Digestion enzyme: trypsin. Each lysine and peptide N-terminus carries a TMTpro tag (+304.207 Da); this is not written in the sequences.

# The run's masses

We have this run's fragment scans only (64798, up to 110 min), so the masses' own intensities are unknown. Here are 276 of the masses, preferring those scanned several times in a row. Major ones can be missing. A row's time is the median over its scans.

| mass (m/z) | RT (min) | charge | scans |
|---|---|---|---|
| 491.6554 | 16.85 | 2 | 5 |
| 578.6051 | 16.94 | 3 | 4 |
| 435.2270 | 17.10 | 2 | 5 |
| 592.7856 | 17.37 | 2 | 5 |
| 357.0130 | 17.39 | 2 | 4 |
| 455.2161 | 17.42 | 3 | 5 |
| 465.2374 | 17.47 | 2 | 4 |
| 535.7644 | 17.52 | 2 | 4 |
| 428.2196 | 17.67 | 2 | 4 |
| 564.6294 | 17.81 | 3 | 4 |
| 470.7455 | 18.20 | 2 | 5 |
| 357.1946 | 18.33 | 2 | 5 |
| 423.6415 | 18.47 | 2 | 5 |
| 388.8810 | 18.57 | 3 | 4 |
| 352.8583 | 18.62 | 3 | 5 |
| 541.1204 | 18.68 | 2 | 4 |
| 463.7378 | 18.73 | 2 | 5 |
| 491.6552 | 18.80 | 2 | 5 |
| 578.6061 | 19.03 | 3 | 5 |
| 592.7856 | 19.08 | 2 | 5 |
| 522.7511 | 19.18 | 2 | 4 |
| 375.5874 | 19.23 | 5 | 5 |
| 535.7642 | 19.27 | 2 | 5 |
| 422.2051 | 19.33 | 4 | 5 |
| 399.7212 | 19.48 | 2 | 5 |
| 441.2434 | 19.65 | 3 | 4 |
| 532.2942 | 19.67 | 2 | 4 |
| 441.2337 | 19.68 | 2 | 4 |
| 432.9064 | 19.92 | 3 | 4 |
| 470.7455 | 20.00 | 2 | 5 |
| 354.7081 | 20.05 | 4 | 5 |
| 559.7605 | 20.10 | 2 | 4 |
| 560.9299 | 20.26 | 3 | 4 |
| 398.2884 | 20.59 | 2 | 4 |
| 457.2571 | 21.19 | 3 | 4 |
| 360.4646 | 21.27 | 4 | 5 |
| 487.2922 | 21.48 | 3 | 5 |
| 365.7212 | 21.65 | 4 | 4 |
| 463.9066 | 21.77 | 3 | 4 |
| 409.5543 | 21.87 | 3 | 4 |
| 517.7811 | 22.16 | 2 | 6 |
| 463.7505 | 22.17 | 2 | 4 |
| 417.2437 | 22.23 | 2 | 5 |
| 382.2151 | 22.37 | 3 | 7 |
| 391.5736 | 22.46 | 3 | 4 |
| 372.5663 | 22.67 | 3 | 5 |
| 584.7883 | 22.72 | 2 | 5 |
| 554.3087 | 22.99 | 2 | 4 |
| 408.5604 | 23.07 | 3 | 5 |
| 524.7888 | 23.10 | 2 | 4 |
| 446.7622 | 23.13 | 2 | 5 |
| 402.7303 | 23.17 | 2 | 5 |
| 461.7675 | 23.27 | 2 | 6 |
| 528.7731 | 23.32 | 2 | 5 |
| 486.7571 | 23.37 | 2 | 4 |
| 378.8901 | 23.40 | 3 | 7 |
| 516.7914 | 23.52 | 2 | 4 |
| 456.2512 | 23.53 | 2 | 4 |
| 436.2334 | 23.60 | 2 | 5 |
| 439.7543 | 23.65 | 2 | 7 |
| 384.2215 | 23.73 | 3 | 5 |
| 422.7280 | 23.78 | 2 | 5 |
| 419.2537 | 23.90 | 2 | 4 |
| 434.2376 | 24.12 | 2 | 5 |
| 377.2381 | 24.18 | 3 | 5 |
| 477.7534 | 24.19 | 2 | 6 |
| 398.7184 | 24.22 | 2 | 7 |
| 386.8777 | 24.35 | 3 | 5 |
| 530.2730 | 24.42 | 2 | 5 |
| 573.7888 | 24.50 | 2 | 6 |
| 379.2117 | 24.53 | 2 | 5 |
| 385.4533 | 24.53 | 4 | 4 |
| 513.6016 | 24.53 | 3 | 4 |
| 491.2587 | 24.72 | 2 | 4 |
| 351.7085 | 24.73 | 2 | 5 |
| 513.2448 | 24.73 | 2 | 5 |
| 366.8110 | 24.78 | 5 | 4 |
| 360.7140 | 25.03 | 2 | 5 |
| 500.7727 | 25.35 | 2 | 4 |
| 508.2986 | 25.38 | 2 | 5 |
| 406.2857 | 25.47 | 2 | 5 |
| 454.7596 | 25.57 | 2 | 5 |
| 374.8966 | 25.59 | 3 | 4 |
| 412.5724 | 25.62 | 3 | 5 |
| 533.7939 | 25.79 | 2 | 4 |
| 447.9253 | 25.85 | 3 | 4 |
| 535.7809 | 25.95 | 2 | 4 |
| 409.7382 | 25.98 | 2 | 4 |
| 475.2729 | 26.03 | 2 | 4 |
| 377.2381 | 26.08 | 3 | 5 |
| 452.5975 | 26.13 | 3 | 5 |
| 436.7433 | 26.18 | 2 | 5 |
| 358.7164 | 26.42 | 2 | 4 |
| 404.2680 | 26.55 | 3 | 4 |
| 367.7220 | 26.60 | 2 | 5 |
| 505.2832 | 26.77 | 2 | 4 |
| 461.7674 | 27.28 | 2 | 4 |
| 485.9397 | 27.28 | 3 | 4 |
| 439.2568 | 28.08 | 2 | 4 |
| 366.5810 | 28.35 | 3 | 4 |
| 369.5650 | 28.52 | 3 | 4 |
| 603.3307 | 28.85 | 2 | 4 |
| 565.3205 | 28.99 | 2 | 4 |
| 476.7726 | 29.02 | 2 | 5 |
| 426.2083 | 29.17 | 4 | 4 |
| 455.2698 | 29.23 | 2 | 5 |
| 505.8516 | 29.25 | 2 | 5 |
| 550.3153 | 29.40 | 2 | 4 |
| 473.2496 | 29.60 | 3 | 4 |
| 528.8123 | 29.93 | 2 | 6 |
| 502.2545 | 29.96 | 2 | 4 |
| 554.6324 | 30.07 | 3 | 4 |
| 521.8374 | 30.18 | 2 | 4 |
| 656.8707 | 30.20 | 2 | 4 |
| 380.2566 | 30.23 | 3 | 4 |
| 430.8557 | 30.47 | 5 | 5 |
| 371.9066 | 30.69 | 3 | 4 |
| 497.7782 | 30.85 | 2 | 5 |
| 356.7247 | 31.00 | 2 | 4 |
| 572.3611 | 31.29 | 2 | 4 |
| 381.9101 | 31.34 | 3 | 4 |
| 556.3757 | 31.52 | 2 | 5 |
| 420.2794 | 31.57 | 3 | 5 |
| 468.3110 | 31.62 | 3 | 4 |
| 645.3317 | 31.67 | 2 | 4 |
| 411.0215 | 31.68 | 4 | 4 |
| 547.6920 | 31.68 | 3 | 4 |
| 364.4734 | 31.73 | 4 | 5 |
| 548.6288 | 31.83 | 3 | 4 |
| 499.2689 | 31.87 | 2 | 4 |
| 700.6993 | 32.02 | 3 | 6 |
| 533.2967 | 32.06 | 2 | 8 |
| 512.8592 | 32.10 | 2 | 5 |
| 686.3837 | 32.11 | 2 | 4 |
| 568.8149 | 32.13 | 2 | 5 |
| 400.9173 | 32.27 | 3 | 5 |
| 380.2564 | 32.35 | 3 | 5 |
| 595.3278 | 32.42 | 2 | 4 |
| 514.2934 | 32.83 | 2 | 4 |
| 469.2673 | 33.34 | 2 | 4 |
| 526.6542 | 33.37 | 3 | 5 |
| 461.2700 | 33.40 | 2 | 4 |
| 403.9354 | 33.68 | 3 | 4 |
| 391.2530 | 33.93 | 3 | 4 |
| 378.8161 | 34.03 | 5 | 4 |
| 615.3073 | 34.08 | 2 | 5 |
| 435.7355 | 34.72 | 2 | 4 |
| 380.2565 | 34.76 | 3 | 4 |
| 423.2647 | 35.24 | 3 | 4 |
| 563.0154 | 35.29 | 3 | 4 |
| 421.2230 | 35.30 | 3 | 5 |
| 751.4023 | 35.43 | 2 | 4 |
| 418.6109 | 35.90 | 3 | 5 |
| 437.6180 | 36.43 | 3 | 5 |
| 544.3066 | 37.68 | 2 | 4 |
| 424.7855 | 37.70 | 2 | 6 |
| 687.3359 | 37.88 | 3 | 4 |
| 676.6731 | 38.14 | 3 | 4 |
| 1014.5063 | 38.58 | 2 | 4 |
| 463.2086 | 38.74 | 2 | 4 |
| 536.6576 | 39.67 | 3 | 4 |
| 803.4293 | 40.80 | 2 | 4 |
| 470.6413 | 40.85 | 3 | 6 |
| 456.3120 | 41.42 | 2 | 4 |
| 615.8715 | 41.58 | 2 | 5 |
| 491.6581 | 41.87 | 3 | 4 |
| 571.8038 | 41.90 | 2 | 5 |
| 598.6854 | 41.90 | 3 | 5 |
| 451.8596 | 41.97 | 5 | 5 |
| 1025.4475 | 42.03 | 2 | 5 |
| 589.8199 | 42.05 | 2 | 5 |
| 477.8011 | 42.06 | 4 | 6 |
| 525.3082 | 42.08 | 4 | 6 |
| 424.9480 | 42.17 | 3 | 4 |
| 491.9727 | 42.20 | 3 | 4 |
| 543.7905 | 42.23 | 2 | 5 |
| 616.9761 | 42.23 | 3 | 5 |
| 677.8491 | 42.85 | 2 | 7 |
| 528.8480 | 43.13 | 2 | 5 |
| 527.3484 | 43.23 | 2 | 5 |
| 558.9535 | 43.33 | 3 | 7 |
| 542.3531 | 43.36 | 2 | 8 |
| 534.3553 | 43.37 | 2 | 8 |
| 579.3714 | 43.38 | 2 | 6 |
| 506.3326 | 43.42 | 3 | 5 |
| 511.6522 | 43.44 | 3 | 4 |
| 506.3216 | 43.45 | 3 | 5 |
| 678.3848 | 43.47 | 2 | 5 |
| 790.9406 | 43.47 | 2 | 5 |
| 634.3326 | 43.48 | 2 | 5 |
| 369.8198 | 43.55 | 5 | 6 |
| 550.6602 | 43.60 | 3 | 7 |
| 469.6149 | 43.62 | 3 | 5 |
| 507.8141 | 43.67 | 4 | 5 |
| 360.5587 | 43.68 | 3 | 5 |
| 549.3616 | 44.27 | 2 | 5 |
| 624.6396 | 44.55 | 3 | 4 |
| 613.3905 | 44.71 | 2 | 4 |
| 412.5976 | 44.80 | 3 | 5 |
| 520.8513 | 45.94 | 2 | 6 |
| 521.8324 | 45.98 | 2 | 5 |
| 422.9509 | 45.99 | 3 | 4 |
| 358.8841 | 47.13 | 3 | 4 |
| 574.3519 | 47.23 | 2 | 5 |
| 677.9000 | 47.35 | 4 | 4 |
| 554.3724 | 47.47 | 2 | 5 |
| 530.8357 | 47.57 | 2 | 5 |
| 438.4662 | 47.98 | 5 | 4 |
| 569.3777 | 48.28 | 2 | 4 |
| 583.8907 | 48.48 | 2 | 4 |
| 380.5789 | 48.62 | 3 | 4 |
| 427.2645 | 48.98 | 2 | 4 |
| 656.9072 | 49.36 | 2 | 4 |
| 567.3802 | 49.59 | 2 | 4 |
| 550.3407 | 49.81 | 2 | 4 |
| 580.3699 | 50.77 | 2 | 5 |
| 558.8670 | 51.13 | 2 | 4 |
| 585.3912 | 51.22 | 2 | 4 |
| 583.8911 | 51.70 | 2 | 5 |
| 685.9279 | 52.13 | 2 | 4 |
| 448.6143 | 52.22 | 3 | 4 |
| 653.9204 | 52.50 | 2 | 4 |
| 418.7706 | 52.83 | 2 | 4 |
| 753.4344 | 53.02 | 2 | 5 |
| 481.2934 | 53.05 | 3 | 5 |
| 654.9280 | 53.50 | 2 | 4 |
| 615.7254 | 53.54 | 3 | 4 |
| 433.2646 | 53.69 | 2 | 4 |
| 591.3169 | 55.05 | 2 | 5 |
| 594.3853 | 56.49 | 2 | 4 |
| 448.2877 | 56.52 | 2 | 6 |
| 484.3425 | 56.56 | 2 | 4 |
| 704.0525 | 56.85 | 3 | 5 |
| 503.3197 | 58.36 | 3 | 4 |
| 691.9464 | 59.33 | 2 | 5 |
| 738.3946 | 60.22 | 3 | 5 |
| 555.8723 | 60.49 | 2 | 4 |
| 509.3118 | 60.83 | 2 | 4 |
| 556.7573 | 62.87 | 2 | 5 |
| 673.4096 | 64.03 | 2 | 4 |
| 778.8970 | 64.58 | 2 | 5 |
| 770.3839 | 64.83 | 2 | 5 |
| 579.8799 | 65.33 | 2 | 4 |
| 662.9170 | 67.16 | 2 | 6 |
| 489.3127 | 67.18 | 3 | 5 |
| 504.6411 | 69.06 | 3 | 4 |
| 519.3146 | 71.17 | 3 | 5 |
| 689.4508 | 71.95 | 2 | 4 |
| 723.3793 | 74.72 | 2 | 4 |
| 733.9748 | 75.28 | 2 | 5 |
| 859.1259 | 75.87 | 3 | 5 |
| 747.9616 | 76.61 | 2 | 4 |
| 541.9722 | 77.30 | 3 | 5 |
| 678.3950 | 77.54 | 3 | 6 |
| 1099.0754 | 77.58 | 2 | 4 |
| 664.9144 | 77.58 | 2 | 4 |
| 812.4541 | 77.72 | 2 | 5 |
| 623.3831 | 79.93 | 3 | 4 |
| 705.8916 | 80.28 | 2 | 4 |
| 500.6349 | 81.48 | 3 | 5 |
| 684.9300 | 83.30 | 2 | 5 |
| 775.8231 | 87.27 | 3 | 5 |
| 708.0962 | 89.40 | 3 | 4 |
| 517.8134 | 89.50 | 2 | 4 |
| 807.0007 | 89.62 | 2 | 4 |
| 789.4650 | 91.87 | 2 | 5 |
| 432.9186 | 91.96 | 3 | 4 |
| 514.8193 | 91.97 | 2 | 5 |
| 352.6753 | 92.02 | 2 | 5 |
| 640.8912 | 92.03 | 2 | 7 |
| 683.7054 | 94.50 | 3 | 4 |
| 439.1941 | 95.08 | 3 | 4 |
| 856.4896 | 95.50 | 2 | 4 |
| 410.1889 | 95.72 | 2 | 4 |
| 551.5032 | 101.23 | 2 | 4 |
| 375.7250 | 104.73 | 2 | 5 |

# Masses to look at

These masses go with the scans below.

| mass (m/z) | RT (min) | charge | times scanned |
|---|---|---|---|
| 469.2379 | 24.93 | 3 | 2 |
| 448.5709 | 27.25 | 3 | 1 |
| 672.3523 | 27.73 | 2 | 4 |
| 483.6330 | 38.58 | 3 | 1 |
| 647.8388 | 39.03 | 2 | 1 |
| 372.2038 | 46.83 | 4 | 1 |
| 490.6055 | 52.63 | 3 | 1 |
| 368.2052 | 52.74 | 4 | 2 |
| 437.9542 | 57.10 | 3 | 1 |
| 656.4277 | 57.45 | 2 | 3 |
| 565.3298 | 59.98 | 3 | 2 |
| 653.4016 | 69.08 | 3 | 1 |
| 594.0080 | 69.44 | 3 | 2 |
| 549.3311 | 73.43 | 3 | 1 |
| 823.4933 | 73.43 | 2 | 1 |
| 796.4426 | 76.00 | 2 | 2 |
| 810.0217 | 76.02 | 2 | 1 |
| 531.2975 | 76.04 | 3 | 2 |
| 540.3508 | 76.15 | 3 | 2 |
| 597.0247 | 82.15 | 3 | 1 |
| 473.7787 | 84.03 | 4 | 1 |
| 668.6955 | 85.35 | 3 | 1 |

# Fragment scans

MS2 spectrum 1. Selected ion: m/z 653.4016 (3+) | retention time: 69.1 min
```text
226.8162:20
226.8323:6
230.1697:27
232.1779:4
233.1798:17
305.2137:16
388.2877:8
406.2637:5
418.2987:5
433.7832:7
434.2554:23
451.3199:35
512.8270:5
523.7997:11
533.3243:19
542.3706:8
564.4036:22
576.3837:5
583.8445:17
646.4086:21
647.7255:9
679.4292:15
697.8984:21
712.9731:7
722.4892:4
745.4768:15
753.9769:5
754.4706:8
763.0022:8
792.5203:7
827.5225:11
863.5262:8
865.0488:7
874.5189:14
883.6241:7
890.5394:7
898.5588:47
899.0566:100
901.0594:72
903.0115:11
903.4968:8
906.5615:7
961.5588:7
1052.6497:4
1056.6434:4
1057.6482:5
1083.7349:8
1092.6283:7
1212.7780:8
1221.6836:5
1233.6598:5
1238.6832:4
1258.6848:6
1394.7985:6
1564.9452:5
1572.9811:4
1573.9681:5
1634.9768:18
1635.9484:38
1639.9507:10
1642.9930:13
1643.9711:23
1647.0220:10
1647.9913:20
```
Ions assigned:
451.3199 y1
564.4036 y2
697.8984 b6²⁺
583.8445 b4²⁺
305.2137 whole tag
679.4292 y3
647.7255 precursor-NH3³⁺
1092.6283 y6
906.5615 y5
433.7832 b2²⁺
792.5203 y4
1394.7985 b6
1221.6836 y7
1052.6497 b3
Candidate: KEWNIDLK
Assignment confidence: firm, 99%
Alternative assignments: none found
Likely also present: EVLVESLKK, 3+, precursor 653.09. Ions: b2 533.3243, b3 646.4086, b4 745.4768, b5 874.5189, y2 883.6241, b6 961.5588, y4 1083.7349, y5 1212.7780

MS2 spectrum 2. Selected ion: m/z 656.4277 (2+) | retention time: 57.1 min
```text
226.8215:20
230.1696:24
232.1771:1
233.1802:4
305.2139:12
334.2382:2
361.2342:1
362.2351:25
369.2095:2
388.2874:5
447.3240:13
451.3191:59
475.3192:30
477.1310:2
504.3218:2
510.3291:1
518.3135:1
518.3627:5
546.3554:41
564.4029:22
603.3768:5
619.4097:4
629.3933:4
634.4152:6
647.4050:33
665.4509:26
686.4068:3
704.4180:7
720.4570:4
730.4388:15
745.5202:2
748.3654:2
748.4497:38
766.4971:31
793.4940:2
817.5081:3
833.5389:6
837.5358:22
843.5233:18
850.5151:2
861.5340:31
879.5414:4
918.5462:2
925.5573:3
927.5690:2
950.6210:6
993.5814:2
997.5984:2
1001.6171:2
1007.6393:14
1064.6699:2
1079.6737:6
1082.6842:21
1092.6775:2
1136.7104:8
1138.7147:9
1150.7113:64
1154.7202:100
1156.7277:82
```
Ions assigned:
451.3191 y1
546.3554 b3
748.4497 b5
647.4050 b4
766.4971 y4
861.5340 b6
475.3192 b2
665.4509 y3
362.2351 b1
564.4029 y2
837.5358 y5
843.5233 b6-H2O
730.4388 b5-H2O
447.3240 a2
305.2139 whole tag
950.6210 y6
833.5389 a6
518.3627 a3
619.4097 a4
720.4570 a5
629.3933 b4-H2O
334.2382 a1
Candidate: GLATTIK
Assignment confidence: firm, 99%
Alternative assignments: none found

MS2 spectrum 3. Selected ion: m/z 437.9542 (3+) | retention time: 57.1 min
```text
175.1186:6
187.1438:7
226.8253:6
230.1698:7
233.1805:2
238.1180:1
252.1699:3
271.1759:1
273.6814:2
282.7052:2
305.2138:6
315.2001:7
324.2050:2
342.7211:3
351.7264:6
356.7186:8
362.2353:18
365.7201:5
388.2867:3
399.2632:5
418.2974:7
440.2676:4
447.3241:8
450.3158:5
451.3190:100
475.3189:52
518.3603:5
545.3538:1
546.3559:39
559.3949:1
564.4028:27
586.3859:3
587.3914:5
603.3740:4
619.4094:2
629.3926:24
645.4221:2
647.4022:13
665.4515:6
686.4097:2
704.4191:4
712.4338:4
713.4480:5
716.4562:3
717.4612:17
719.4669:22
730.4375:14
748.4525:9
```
The same neutral mass as scan 2, in a different charge state and at about the same time. Shared peaks include scan 2's b1, b2, b3, b4, b5, y1, y2 and y3.
Ions assigned:
451.3190 y1
475.3189 b2
546.3559 b3
564.4028 y2
629.3926 b4-H2O
362.2353 b1
730.4375 b5-H2O
647.4022 b4
748.4525 b5
447.3241 a2
665.4515 y3
305.2138 whole tag
518.3603 a3
619.4094 a4
282.7052 y2²⁺
Candidate: GLATTIK
Assignment confidence: firm, 99%
Alternative assignments: none found

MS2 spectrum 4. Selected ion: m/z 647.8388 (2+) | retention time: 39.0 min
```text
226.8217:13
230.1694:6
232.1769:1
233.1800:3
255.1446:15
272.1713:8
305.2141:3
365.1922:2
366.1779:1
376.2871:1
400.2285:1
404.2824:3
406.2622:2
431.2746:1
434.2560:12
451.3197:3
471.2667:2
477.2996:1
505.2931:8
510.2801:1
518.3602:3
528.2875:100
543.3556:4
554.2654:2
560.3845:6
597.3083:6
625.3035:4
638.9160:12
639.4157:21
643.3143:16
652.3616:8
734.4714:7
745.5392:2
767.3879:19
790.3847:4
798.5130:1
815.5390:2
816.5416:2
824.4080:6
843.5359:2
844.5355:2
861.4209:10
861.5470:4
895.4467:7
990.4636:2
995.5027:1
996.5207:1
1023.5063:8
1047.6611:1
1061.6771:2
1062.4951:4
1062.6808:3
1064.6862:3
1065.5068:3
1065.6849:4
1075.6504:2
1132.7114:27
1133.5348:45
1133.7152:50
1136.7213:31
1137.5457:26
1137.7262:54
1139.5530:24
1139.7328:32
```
Ions assigned:
528.2875 y5
767.3879 b4
643.3143 y6
255.1446 y2-NH3
434.2560 b1
861.4209 y8
1023.5063 b7
505.2931 b2
652.3616 b3
272.1713 y2
895.4467 b6
824.4080 b5
790.3847 y7
305.2141 whole tag
406.2622 a1
471.2667 y4
400.2285 y3
477.2996 a2
Candidate: EAFN(+0.98)GAQPR
Assignment confidence: firm, 99%
Alternative assignments: none found

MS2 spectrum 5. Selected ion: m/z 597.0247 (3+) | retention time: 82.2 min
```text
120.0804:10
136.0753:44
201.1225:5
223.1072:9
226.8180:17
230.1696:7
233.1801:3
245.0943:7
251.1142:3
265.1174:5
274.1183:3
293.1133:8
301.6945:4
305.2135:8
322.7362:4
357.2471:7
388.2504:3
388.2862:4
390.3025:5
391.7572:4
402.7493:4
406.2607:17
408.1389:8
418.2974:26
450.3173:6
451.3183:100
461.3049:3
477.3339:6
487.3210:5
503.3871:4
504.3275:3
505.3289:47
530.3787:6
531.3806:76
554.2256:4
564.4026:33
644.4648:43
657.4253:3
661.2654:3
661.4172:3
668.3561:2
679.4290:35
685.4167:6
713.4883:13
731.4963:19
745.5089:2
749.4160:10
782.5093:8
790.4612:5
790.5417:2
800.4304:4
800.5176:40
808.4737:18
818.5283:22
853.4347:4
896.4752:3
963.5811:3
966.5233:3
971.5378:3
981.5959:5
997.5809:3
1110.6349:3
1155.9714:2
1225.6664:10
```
Ions assigned:
451.3183 y1
531.3806 b2
136.0753 Imm-Y
644.4648 b3
800.5176 b5-H2O
679.4290 y3
564.4026 y2
418.2974 b1
818.5283 b5
731.4963 b4
808.4737 y4
713.4883 b4-H2O
1225.6664 b8
293.1133 YE internal
305.2135 whole tag
408.1389 YED internal
981.5959 b6
790.4612 y4-H2O
390.3025 a1
201.1225 IS internal
265.1174 YE-CO internal
503.3871 a2
963.5811 b6-H2O
1110.6349 b7
971.5378 y5
661.4172 y3-H2O
Candidate: LLISSYEDIK
Assignment confidence: firm, 99%
Alternative assignments: none found

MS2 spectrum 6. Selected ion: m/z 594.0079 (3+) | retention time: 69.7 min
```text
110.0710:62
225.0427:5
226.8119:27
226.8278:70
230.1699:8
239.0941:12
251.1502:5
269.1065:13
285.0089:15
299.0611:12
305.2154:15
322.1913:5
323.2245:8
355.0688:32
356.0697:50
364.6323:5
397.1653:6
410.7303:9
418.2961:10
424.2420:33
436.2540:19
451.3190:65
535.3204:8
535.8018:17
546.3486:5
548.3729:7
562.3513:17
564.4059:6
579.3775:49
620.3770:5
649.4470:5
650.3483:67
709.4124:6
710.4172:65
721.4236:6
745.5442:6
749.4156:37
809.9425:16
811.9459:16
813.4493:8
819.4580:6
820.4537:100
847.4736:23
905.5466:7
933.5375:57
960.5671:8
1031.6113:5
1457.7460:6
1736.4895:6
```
Ions assigned:
820.4537 b5
650.3483 b3
451.3190 y1
710.4172 y3
110.0710 Imm-H
933.5375 b6
579.3775 y2
749.4156 b4
424.2420 y4²⁺
847.4736 y4
436.2540 b1
562.3513 y2-NH3
535.8018 b7²⁺
305.2154 whole tag
269.1065 HM internal
960.5671 y5
535.3204 b2
905.5466 a6
397.1653 HMQ internal
721.4236 a4
251.1502 LH internal
Candidate: MVDVALHMQK
Assignment confidence: firm, 99%
Alternative assignments: none found

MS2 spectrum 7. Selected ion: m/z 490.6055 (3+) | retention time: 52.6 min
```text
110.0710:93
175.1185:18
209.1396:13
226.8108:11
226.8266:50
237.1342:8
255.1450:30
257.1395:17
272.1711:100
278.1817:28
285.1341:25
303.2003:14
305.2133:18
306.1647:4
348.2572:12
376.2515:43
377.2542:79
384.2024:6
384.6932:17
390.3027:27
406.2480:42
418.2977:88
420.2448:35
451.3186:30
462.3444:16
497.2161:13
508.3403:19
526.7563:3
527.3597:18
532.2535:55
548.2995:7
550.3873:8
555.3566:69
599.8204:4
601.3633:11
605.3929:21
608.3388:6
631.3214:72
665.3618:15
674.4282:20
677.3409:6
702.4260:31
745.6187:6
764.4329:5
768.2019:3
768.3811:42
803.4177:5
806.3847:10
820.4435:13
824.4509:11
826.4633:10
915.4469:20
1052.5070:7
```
Ions assigned:
272.1711 y2
110.0710 Imm-H
418.2977 b1
631.3214 y5
555.3566 b2
532.2535 y4
768.3811 y6
420.2448 b4²⁺
702.4260 b3
255.1450 y2-NH3
278.1817 b2²⁺
390.3027 a1
285.1341 HF internal
674.4282 a3
915.4469 y7
527.3597 a2
305.2133 whole tag
175.1185 y1
257.1395 HF-CO internal
384.6932 y6²⁺
497.2161 HVME internal
209.1396 HV-CO internal
237.1342 HV internal
1052.5070 y8
384.2024 FHV internal
599.8204 b7²⁺
526.7563 y8²⁺
Candidate: IHFHVMEPR
Assignment confidence: firm, 99%
Alternative assignments: none found

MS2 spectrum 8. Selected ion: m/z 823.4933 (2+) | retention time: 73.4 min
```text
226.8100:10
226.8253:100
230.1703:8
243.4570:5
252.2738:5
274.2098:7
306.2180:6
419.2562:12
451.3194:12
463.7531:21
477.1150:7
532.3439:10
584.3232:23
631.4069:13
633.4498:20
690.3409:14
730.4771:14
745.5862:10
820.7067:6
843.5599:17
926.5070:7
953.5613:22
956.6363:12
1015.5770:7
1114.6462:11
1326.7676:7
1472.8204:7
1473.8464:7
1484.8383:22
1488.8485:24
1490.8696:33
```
Ions assigned:
843.5599 b5
730.4771 b4
690.3409 y6
631.4069 b3
956.6363 b6
419.2562 b1
1114.6462 y10
532.3439 b2
1015.5770 y9
Candidate: NIVVIIPSTTER
Assignment confidence: firm, 99%
Alternative assignments: none found

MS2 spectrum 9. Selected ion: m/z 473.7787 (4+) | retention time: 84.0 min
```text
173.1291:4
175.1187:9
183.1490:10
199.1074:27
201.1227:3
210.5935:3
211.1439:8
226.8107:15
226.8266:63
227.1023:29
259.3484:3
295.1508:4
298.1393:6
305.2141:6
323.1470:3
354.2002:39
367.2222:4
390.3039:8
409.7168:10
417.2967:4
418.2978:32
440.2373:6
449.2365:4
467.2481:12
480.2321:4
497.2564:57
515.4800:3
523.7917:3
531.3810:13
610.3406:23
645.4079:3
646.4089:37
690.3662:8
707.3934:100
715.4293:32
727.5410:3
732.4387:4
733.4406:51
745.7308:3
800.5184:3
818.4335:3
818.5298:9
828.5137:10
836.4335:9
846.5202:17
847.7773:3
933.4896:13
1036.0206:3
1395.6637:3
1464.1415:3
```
Ions assigned:
707.3934 y7
497.2564 y5
733.4406 b4
354.2002 y7²⁺
646.4089 b3
715.4293 b4-H2O
418.2978 b1
227.1023 PE internal
199.1074 PE-CO internal
610.3406 y6
846.5202 b5
531.3810 b2
933.4896 y9
467.2481 y9²⁺
409.7168 y8-H2O²⁺
828.5137 b5-H2O
183.1490 IP-CO internal
836.4335 y8
818.5298 a5
175.1187 y1
390.3039 a1
211.1439 IP internal
690.3662 y7-NH3
440.2373 y4
305.2141 whole tag
480.2321 y5-NH3
295.1508 y2-NH3
173.1291 SI-CO internal
323.1470 GGAH internal
201.1227 SI internal
523.7917 y10²⁺
Candidate: LIDSIIPEPLGGAHR
Assignment confidence: firm, 99%
Alternative assignments: none found

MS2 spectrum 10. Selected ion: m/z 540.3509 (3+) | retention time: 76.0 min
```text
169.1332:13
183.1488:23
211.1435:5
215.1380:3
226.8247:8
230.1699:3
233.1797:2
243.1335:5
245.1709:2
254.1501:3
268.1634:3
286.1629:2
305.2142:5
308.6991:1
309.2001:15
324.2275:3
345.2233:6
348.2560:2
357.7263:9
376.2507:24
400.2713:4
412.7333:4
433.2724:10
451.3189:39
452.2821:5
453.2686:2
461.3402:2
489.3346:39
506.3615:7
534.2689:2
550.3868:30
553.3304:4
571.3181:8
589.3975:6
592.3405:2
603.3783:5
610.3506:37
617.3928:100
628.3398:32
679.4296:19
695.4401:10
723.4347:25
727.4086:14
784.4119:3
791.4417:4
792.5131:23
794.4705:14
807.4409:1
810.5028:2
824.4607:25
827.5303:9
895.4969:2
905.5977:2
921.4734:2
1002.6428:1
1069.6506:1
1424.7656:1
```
Ions assigned:
617.3928 b3
451.3189 y1
489.3346 b2
550.3868 y2
376.2507 b1
792.5131 y4
183.1488 PI-CO internal
679.4296 y3
827.5303 b5
589.3975 a3
452.2821 IQPI internal
305.2142 whole tag
211.1435 PI internal
243.1335 LE internal
215.1380 LE-CO internal
324.2275 PIL internal
453.2686 PILE internal
461.3402 a2
348.2560 a1
810.5028 b5-NH3
905.5977 y5
1002.6428 y6
1069.6506 b7
Candidate: AIQPILEVK
Assignment confidence: firm, 99%
Alternative assignments: none found
Likely also present: FTGLAPVGPEGLR, 3+, precursor 539.98. Ions: y3 345.2233, b2 553.3304, y5 571.3181, b3 610.3506, y6 628.3398, b4 723.4347, y7 727.4086, b5 794.4705, y8 824.4607, y9 895.4969

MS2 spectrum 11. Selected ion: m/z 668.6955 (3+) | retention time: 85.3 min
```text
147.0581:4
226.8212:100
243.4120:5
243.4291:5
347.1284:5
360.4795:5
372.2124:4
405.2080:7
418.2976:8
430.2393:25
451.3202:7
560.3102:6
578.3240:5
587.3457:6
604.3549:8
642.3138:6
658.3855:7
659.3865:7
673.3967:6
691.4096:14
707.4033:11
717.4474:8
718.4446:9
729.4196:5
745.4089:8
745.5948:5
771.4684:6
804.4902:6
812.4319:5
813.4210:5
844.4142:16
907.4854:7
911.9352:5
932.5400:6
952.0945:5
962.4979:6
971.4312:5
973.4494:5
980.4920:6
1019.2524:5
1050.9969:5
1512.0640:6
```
Ions assigned:
844.4142 y7
691.4096 b3
405.2080 y3
673.3967 b3-H2O
932.5400 b5
804.4902 b4
560.3102 b2-H2O
973.4494 y8
578.3240 b2
Candidate: WSLLQVEPLNDTER
Assignment confidence: good, 95%
Alternative assignments: none found

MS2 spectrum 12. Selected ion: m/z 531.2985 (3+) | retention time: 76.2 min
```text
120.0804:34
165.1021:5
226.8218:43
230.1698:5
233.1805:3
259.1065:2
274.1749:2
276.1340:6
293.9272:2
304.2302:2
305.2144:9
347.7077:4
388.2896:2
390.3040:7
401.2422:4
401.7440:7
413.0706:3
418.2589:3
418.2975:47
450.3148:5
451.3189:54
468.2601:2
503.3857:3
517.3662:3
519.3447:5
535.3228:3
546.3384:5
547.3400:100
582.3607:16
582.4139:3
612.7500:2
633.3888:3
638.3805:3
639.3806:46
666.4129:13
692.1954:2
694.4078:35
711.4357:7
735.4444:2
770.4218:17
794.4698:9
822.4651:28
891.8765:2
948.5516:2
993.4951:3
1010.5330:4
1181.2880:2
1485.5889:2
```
Ions assigned:
547.3400 b2
451.3189 y1
418.2975 b1
639.3806 y3
694.4078 b3
120.0804 Imm-F
822.4651 b4
770.4218 y4
582.3607 y2
666.4129 a3
794.4698 a4
305.2144 whole tag
390.3040 a1
276.1340 FQ internal
519.3447 a2
1010.5330 b6
993.4951 b6-NH3
Candidate: LEFQMGMK
Assignment confidence: firm, 99%
Alternative assignments: none found

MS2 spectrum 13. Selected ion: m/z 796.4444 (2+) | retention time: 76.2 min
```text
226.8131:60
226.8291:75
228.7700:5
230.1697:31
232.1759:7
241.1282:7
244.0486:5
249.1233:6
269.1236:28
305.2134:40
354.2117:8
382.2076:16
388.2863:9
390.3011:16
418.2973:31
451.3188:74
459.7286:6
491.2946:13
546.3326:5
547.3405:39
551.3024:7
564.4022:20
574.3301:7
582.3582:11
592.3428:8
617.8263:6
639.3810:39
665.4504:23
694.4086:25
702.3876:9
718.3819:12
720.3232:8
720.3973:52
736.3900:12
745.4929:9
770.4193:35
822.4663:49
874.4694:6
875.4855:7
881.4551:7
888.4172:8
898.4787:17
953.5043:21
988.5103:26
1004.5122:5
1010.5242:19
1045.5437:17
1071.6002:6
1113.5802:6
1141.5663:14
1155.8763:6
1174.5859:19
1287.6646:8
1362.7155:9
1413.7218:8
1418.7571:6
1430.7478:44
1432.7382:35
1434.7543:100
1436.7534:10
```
The same neutral mass as scan 12, at another charge and at about the same time. The peaks in common include scan 12's b2, b3, b4, b6, y1, y2, y3 and y4.
Ions assigned:
451.3188 y1
822.4663 b4
305.2134 whole tag
639.3810 y3
547.3405 b2
770.4193 y4
418.2973 b1
694.4086 b3
953.5043 b5
1010.5242 b6
1174.5859 y7
1045.5437 y6
898.4787 y5
390.3011 a1
1141.5663 b7
582.3582 y2
881.4551 y5-NH3
Candidate: LEFQMGMK
Assignment confidence: firm, 99%
Alternative assignments: none found

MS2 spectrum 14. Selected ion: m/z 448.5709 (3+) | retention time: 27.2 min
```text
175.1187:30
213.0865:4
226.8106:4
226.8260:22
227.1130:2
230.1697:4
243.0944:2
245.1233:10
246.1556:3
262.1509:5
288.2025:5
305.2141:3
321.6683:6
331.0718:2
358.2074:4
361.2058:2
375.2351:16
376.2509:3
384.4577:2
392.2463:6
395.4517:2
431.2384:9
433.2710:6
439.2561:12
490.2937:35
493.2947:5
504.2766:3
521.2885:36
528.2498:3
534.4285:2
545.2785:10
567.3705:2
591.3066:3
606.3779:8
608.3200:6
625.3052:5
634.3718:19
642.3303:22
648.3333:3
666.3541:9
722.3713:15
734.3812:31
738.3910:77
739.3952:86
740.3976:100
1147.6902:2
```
Ions assigned:
490.2937 b3
175.1187 y1
642.3303 y6
545.2785 y5
431.2384 y4
321.6683 y6²⁺
433.2710 b2
625.3052 y6-NH3
305.2141 whole tag
528.2498 y5-NH3
246.1556 y2
376.2509 b1
Candidate: AGGPDPNANAR
Assignment confidence: firm, 99%
Alternative assignments: none found

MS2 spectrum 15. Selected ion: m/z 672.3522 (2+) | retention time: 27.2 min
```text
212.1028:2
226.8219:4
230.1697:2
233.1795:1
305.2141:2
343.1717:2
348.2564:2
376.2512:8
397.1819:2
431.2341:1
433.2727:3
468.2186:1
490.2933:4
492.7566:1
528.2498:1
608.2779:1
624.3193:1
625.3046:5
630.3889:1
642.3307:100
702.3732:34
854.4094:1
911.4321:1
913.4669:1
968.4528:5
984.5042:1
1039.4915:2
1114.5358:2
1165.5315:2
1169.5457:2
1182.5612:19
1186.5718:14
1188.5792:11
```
Same neutral mass as scan 14, at another charge and at about the same time. The peaks in common include scan 14's b1, b2, b3, y4 and y6.
Ions assigned:
642.3307 y6
702.3732 b5
376.2512 b1
625.3046 y6-NH3
968.4528 y10
490.2933 b3
433.2727 b2
348.2564 a1
305.2141 whole tag
343.1717 y3-NH3
397.1819 PNAN internal
212.1028 PN internal
468.2186 PNANA internal
854.4094 y8
431.2341 y4
911.4321 y9
528.2498 y5-NH3
913.4669 b7
984.5042 b8
Candidate: AGGPDPNANAR
Assignment confidence: firm, 99%
Alternative assignments: none found

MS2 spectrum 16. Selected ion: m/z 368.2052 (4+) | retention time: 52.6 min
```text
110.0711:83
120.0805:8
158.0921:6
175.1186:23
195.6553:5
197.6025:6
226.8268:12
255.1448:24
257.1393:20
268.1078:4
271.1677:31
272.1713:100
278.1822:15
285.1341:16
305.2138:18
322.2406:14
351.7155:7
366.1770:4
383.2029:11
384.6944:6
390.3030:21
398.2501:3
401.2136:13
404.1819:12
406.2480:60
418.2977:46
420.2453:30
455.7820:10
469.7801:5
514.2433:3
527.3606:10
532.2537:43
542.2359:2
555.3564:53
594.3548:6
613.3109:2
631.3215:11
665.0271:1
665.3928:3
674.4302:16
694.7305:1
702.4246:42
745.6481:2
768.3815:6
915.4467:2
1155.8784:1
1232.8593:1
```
The same neutral mass as scan 7, at another charge and at about the same time. Shared peaks include scan 7's b4²⁺, y1, y2, y4, y5, y6, y6²⁺ and y7.
Ions assigned:
272.1713 y2
110.0711 Imm-H
555.3564 b2
418.2977 b1
532.2537 y4
702.4246 b3
420.2453 b4²⁺
255.1448 y2-NH3
175.1186 y1
390.3030 a1
257.1393 HF-CO internal
305.2138 whole tag
285.1341 HF internal
674.4302 a3
278.1822 b2²⁺
401.2136 y3
631.3215 y5
383.2029 y3-H2O
527.3606 a2
120.0805 Imm-F
351.7155 b3²⁺
384.6944 y6²⁺
768.3815 y6
158.0921 y1-NH3
469.7801 b5²⁺
514.2433 y4-H2O
915.4467 y7
613.3109 y5-H2O
Candidate: IHFHVMEPR
Assignment confidence: firm, 99%
Alternative assignments: none found

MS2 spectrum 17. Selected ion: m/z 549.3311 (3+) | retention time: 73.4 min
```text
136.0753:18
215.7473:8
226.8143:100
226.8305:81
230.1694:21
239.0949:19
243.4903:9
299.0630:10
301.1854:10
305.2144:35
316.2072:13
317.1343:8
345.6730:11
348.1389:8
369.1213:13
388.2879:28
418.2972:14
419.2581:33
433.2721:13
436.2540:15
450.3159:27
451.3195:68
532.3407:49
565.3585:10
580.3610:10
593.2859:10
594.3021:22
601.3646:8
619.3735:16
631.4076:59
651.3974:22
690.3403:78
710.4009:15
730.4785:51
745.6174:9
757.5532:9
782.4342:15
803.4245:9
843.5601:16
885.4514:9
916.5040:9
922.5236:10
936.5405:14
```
The same neutral mass as scan 8, at another charge and at about the same time. Recurring here: scan 8's b1, b2, b3, b4, b5 and y6.
Ions assigned:
690.3403 y6
631.4076 b3
730.4785 b4
532.3407 b2
305.2144 whole tag
419.2581 b1
843.5601 b5
345.6730 y6²⁺
593.2859 y5
803.4245 y7
916.5040 y8
Candidate: NIVVIIPSTTER
Assignment confidence: firm, 99%
Alternative assignments: none found

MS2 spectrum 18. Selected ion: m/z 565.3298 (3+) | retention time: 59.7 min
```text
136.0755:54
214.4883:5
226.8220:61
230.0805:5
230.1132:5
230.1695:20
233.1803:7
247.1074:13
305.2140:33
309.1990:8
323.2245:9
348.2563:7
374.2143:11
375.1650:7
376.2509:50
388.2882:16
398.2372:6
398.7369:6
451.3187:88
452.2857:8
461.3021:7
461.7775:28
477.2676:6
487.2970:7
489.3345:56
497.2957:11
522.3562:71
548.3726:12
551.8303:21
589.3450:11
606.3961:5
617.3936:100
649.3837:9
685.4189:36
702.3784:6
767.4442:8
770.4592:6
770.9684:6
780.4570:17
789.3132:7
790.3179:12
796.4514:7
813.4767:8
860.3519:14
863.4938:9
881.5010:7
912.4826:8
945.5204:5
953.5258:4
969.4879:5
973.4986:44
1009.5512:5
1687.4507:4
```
Ions assigned:
617.3936 b3
451.3187 y1
522.3562 y2
489.3345 b2
136.0755 Imm-Y
376.2509 b1
685.4189 y3
305.2140 whole tag
780.4570 b4
863.4938 b5-H2O
813.4767 y4
348.2563 a1
881.5010 b5
796.4514 y4-NH3
230.1132 TQ internal
Candidate: ALQYTQYAK
Assignment confidence: firm, 99%
Alternative assignments: none found

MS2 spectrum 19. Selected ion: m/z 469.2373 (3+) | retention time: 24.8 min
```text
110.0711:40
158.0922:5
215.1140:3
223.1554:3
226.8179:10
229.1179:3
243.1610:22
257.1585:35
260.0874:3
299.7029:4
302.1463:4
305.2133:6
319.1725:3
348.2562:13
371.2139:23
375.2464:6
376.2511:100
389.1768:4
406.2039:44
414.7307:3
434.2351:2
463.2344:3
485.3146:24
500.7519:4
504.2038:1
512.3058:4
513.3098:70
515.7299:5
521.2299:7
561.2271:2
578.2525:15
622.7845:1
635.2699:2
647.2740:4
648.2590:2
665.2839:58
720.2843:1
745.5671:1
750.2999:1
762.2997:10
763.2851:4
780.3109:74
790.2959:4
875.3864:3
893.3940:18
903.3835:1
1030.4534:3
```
Ions assigned:
376.2511 b1
780.3109 y8
513.3098 b2
665.2839 y7
406.2039 y4
110.0711 Imm-H
257.1585 b2²⁺
485.3146 a2
371.2139 b4²⁺
893.3940 y9
578.2525 y6
348.2562 a1
762.2997 y8-H2O
521.2299 y5
305.2133 whole tag
515.7299 y10²⁺
158.0922 y1-NH3
763.2851 y8-NH3
500.7519 b7²⁺
389.1768 y4-NH3
647.2740 y7-H2O
302.1463 y3-NH3
229.1179 ID internal
1030.4534 y10
260.0874 DSG internal
319.1725 y3
463.2344 precursor-H2O³⁺
215.1140 y2-NH3
414.7307 b5²⁺
875.3864 y9-H2O
434.2351 b6-H2O²⁺
648.2590 y7-NH3
561.2271 y6-NH3
504.2038 y5-NH3
Candidate: AHIDSGDSSGR
Assignment confidence: firm, 99%
Alternative assignments: none found

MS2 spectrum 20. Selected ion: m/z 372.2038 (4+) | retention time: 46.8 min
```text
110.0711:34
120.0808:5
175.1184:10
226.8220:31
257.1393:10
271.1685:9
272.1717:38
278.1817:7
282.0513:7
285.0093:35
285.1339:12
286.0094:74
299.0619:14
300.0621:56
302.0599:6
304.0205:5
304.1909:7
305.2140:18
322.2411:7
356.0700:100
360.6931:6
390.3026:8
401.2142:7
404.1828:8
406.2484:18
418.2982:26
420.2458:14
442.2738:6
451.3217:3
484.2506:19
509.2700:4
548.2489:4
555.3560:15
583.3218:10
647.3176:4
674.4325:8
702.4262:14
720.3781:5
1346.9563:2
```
Compared with scan 7, the neutral mass is about 15.99 Da heavier. Recurring here: that scan's b1, b2, b2²⁺, b3, b4²⁺, y1 and y2. Moved by the same mass: scan 7's y4 to 548.2489, y5 to 647.3176.
Ions assigned:
272.1717 y2
110.0711 Imm-H
418.2982 b1
484.2506 y4-CH4SO
305.2140 whole tag
555.3560 b2
420.2458 b4²⁺
702.4262 b3
175.1184 y1
583.3218 y5-CH4SO
390.3026 a1
674.4325 a3
278.1817 b2²⁺
401.2142 y3
120.0808 Imm-F
720.3781 y6-CH4SO
548.2489 y4
647.3176 y5
Candidate: IHFHVM(+15.99)EPR
Assignment confidence: firm, 99%
Alternative assignments: none found

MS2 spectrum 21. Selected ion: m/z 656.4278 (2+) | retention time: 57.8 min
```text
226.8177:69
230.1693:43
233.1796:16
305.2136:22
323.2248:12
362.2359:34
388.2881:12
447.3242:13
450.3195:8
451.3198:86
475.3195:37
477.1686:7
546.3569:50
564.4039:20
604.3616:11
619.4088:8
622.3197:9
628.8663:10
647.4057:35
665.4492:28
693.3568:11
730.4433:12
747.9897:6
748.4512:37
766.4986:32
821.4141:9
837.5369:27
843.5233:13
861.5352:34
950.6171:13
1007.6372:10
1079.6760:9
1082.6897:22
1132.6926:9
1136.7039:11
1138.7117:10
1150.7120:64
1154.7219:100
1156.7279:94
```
Same precursor as scan 2. Recurring here: scan 2's b5, b6, y1, y2, y3, y4, y5 and y6.
Ions assigned:
451.3198 y1
546.3569 b3
475.3195 b2
748.4512 b5
647.4057 b4
861.5352 b6
362.2359 b1
766.4986 y4
665.4492 y3
837.5369 y5
305.2136 whole tag
564.4039 y2
447.3242 a2
843.5233 b6-H2O
950.6171 y6
730.4433 b5-H2O
619.4088 a4
Candidate: GLATTIK
Assignment confidence: firm, 99%
Alternative assignments: none found

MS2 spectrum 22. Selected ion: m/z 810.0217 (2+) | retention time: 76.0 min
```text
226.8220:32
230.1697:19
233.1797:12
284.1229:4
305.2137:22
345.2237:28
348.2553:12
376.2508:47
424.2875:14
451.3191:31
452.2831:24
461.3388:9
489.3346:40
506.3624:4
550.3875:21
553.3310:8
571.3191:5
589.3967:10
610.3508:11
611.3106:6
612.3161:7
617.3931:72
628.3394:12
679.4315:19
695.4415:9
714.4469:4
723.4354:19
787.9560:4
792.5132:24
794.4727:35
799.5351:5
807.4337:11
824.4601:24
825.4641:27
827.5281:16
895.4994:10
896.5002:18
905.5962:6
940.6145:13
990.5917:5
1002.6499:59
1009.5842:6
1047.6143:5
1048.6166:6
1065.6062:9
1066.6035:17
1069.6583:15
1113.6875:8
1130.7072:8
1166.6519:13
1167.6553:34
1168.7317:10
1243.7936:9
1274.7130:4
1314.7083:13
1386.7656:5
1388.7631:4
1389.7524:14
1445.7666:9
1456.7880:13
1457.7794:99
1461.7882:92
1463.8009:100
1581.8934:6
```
Same neutral mass as scan 10, in a different charge state and at about the same time. Shared peaks include scan 10's b5, b7, y1, y2, y3, y4, y5 and y6.
Ions assigned:
617.3931 b3
1002.6499 y6
376.2508 b1
489.3346 b2
451.3191 y1
792.5132 y4
452.2831 IQPI internal
305.2137 whole tag
550.3875 y2
679.4315 y3
827.5281 b5
1069.6583 b7
940.6145 b6
348.2553 a1
1168.7317 b8
589.3967 a3
1243.7936 y8
461.3388 a2
1130.7072 y7
1113.6875 y7-NH3
905.5962 y5
799.5351 a5
714.4469 b4
Candidate: AIQPILEVK
Assignment confidence: firm, 99%
Alternative assignments: none found
Likely also present: FTGLAPVGPEGLR, 2+, precursor 809.47. Ions: y3 345.2237, b2 553.3310, y5 571.3191, b3 610.3508, y6 628.3394, b4 723.4354, b5 794.4727, y8 824.4601, y9 895.4994, b7 990.5917, b8 1047.6143, y11 1065.6062, y12 1166.6519

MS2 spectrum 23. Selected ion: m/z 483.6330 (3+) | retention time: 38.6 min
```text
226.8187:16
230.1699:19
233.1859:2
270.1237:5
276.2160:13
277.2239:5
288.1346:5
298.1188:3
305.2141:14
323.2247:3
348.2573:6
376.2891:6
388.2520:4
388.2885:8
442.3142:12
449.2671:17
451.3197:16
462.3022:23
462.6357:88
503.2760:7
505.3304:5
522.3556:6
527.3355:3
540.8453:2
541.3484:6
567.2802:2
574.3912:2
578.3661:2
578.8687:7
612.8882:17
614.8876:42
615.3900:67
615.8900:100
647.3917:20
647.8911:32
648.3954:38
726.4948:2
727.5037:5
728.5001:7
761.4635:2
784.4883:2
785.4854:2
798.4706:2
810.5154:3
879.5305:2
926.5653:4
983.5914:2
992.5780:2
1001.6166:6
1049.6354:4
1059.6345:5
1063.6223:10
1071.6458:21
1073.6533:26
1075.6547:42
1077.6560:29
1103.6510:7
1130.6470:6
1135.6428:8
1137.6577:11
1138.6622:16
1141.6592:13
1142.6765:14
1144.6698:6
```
Ions assigned: nothing assigned
Candidate: unidentified

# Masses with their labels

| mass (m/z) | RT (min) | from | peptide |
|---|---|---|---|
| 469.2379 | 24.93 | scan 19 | AHIDSGDSSGR |
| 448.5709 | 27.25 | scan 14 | AGGPDPNANAR |
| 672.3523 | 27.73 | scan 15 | AGGPDPNANAR |
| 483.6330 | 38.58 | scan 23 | unassigned |
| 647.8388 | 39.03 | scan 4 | EAFN(+0.98)GAQPR |
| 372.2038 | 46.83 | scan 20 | IHFHVM(+15.99)EPR |
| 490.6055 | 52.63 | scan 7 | IHFHVMEPR |
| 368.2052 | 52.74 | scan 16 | IHFHVMEPR |
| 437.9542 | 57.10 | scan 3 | GLATTIK |
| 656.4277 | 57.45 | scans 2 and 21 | GLATTIK |
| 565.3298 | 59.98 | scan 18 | ALQYTQYAK |
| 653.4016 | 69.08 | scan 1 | KEWNIDLK |
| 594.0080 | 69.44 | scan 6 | MVDVALHMQK |
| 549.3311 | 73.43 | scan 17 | NIVVIIPSTTER |
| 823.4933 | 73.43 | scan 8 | NIVVIIPSTTER |
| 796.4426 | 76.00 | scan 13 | LEFQMGMK |
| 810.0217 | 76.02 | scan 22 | AIQPILEVK |
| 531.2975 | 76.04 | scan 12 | LEFQMGMK |
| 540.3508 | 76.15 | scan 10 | AIQPILEVK |
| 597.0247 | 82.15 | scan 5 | LLISSYEDIK |
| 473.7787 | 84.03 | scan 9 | LIDSIIPEPLGGAHR |
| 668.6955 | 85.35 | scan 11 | WSLLQVEPLNDTER |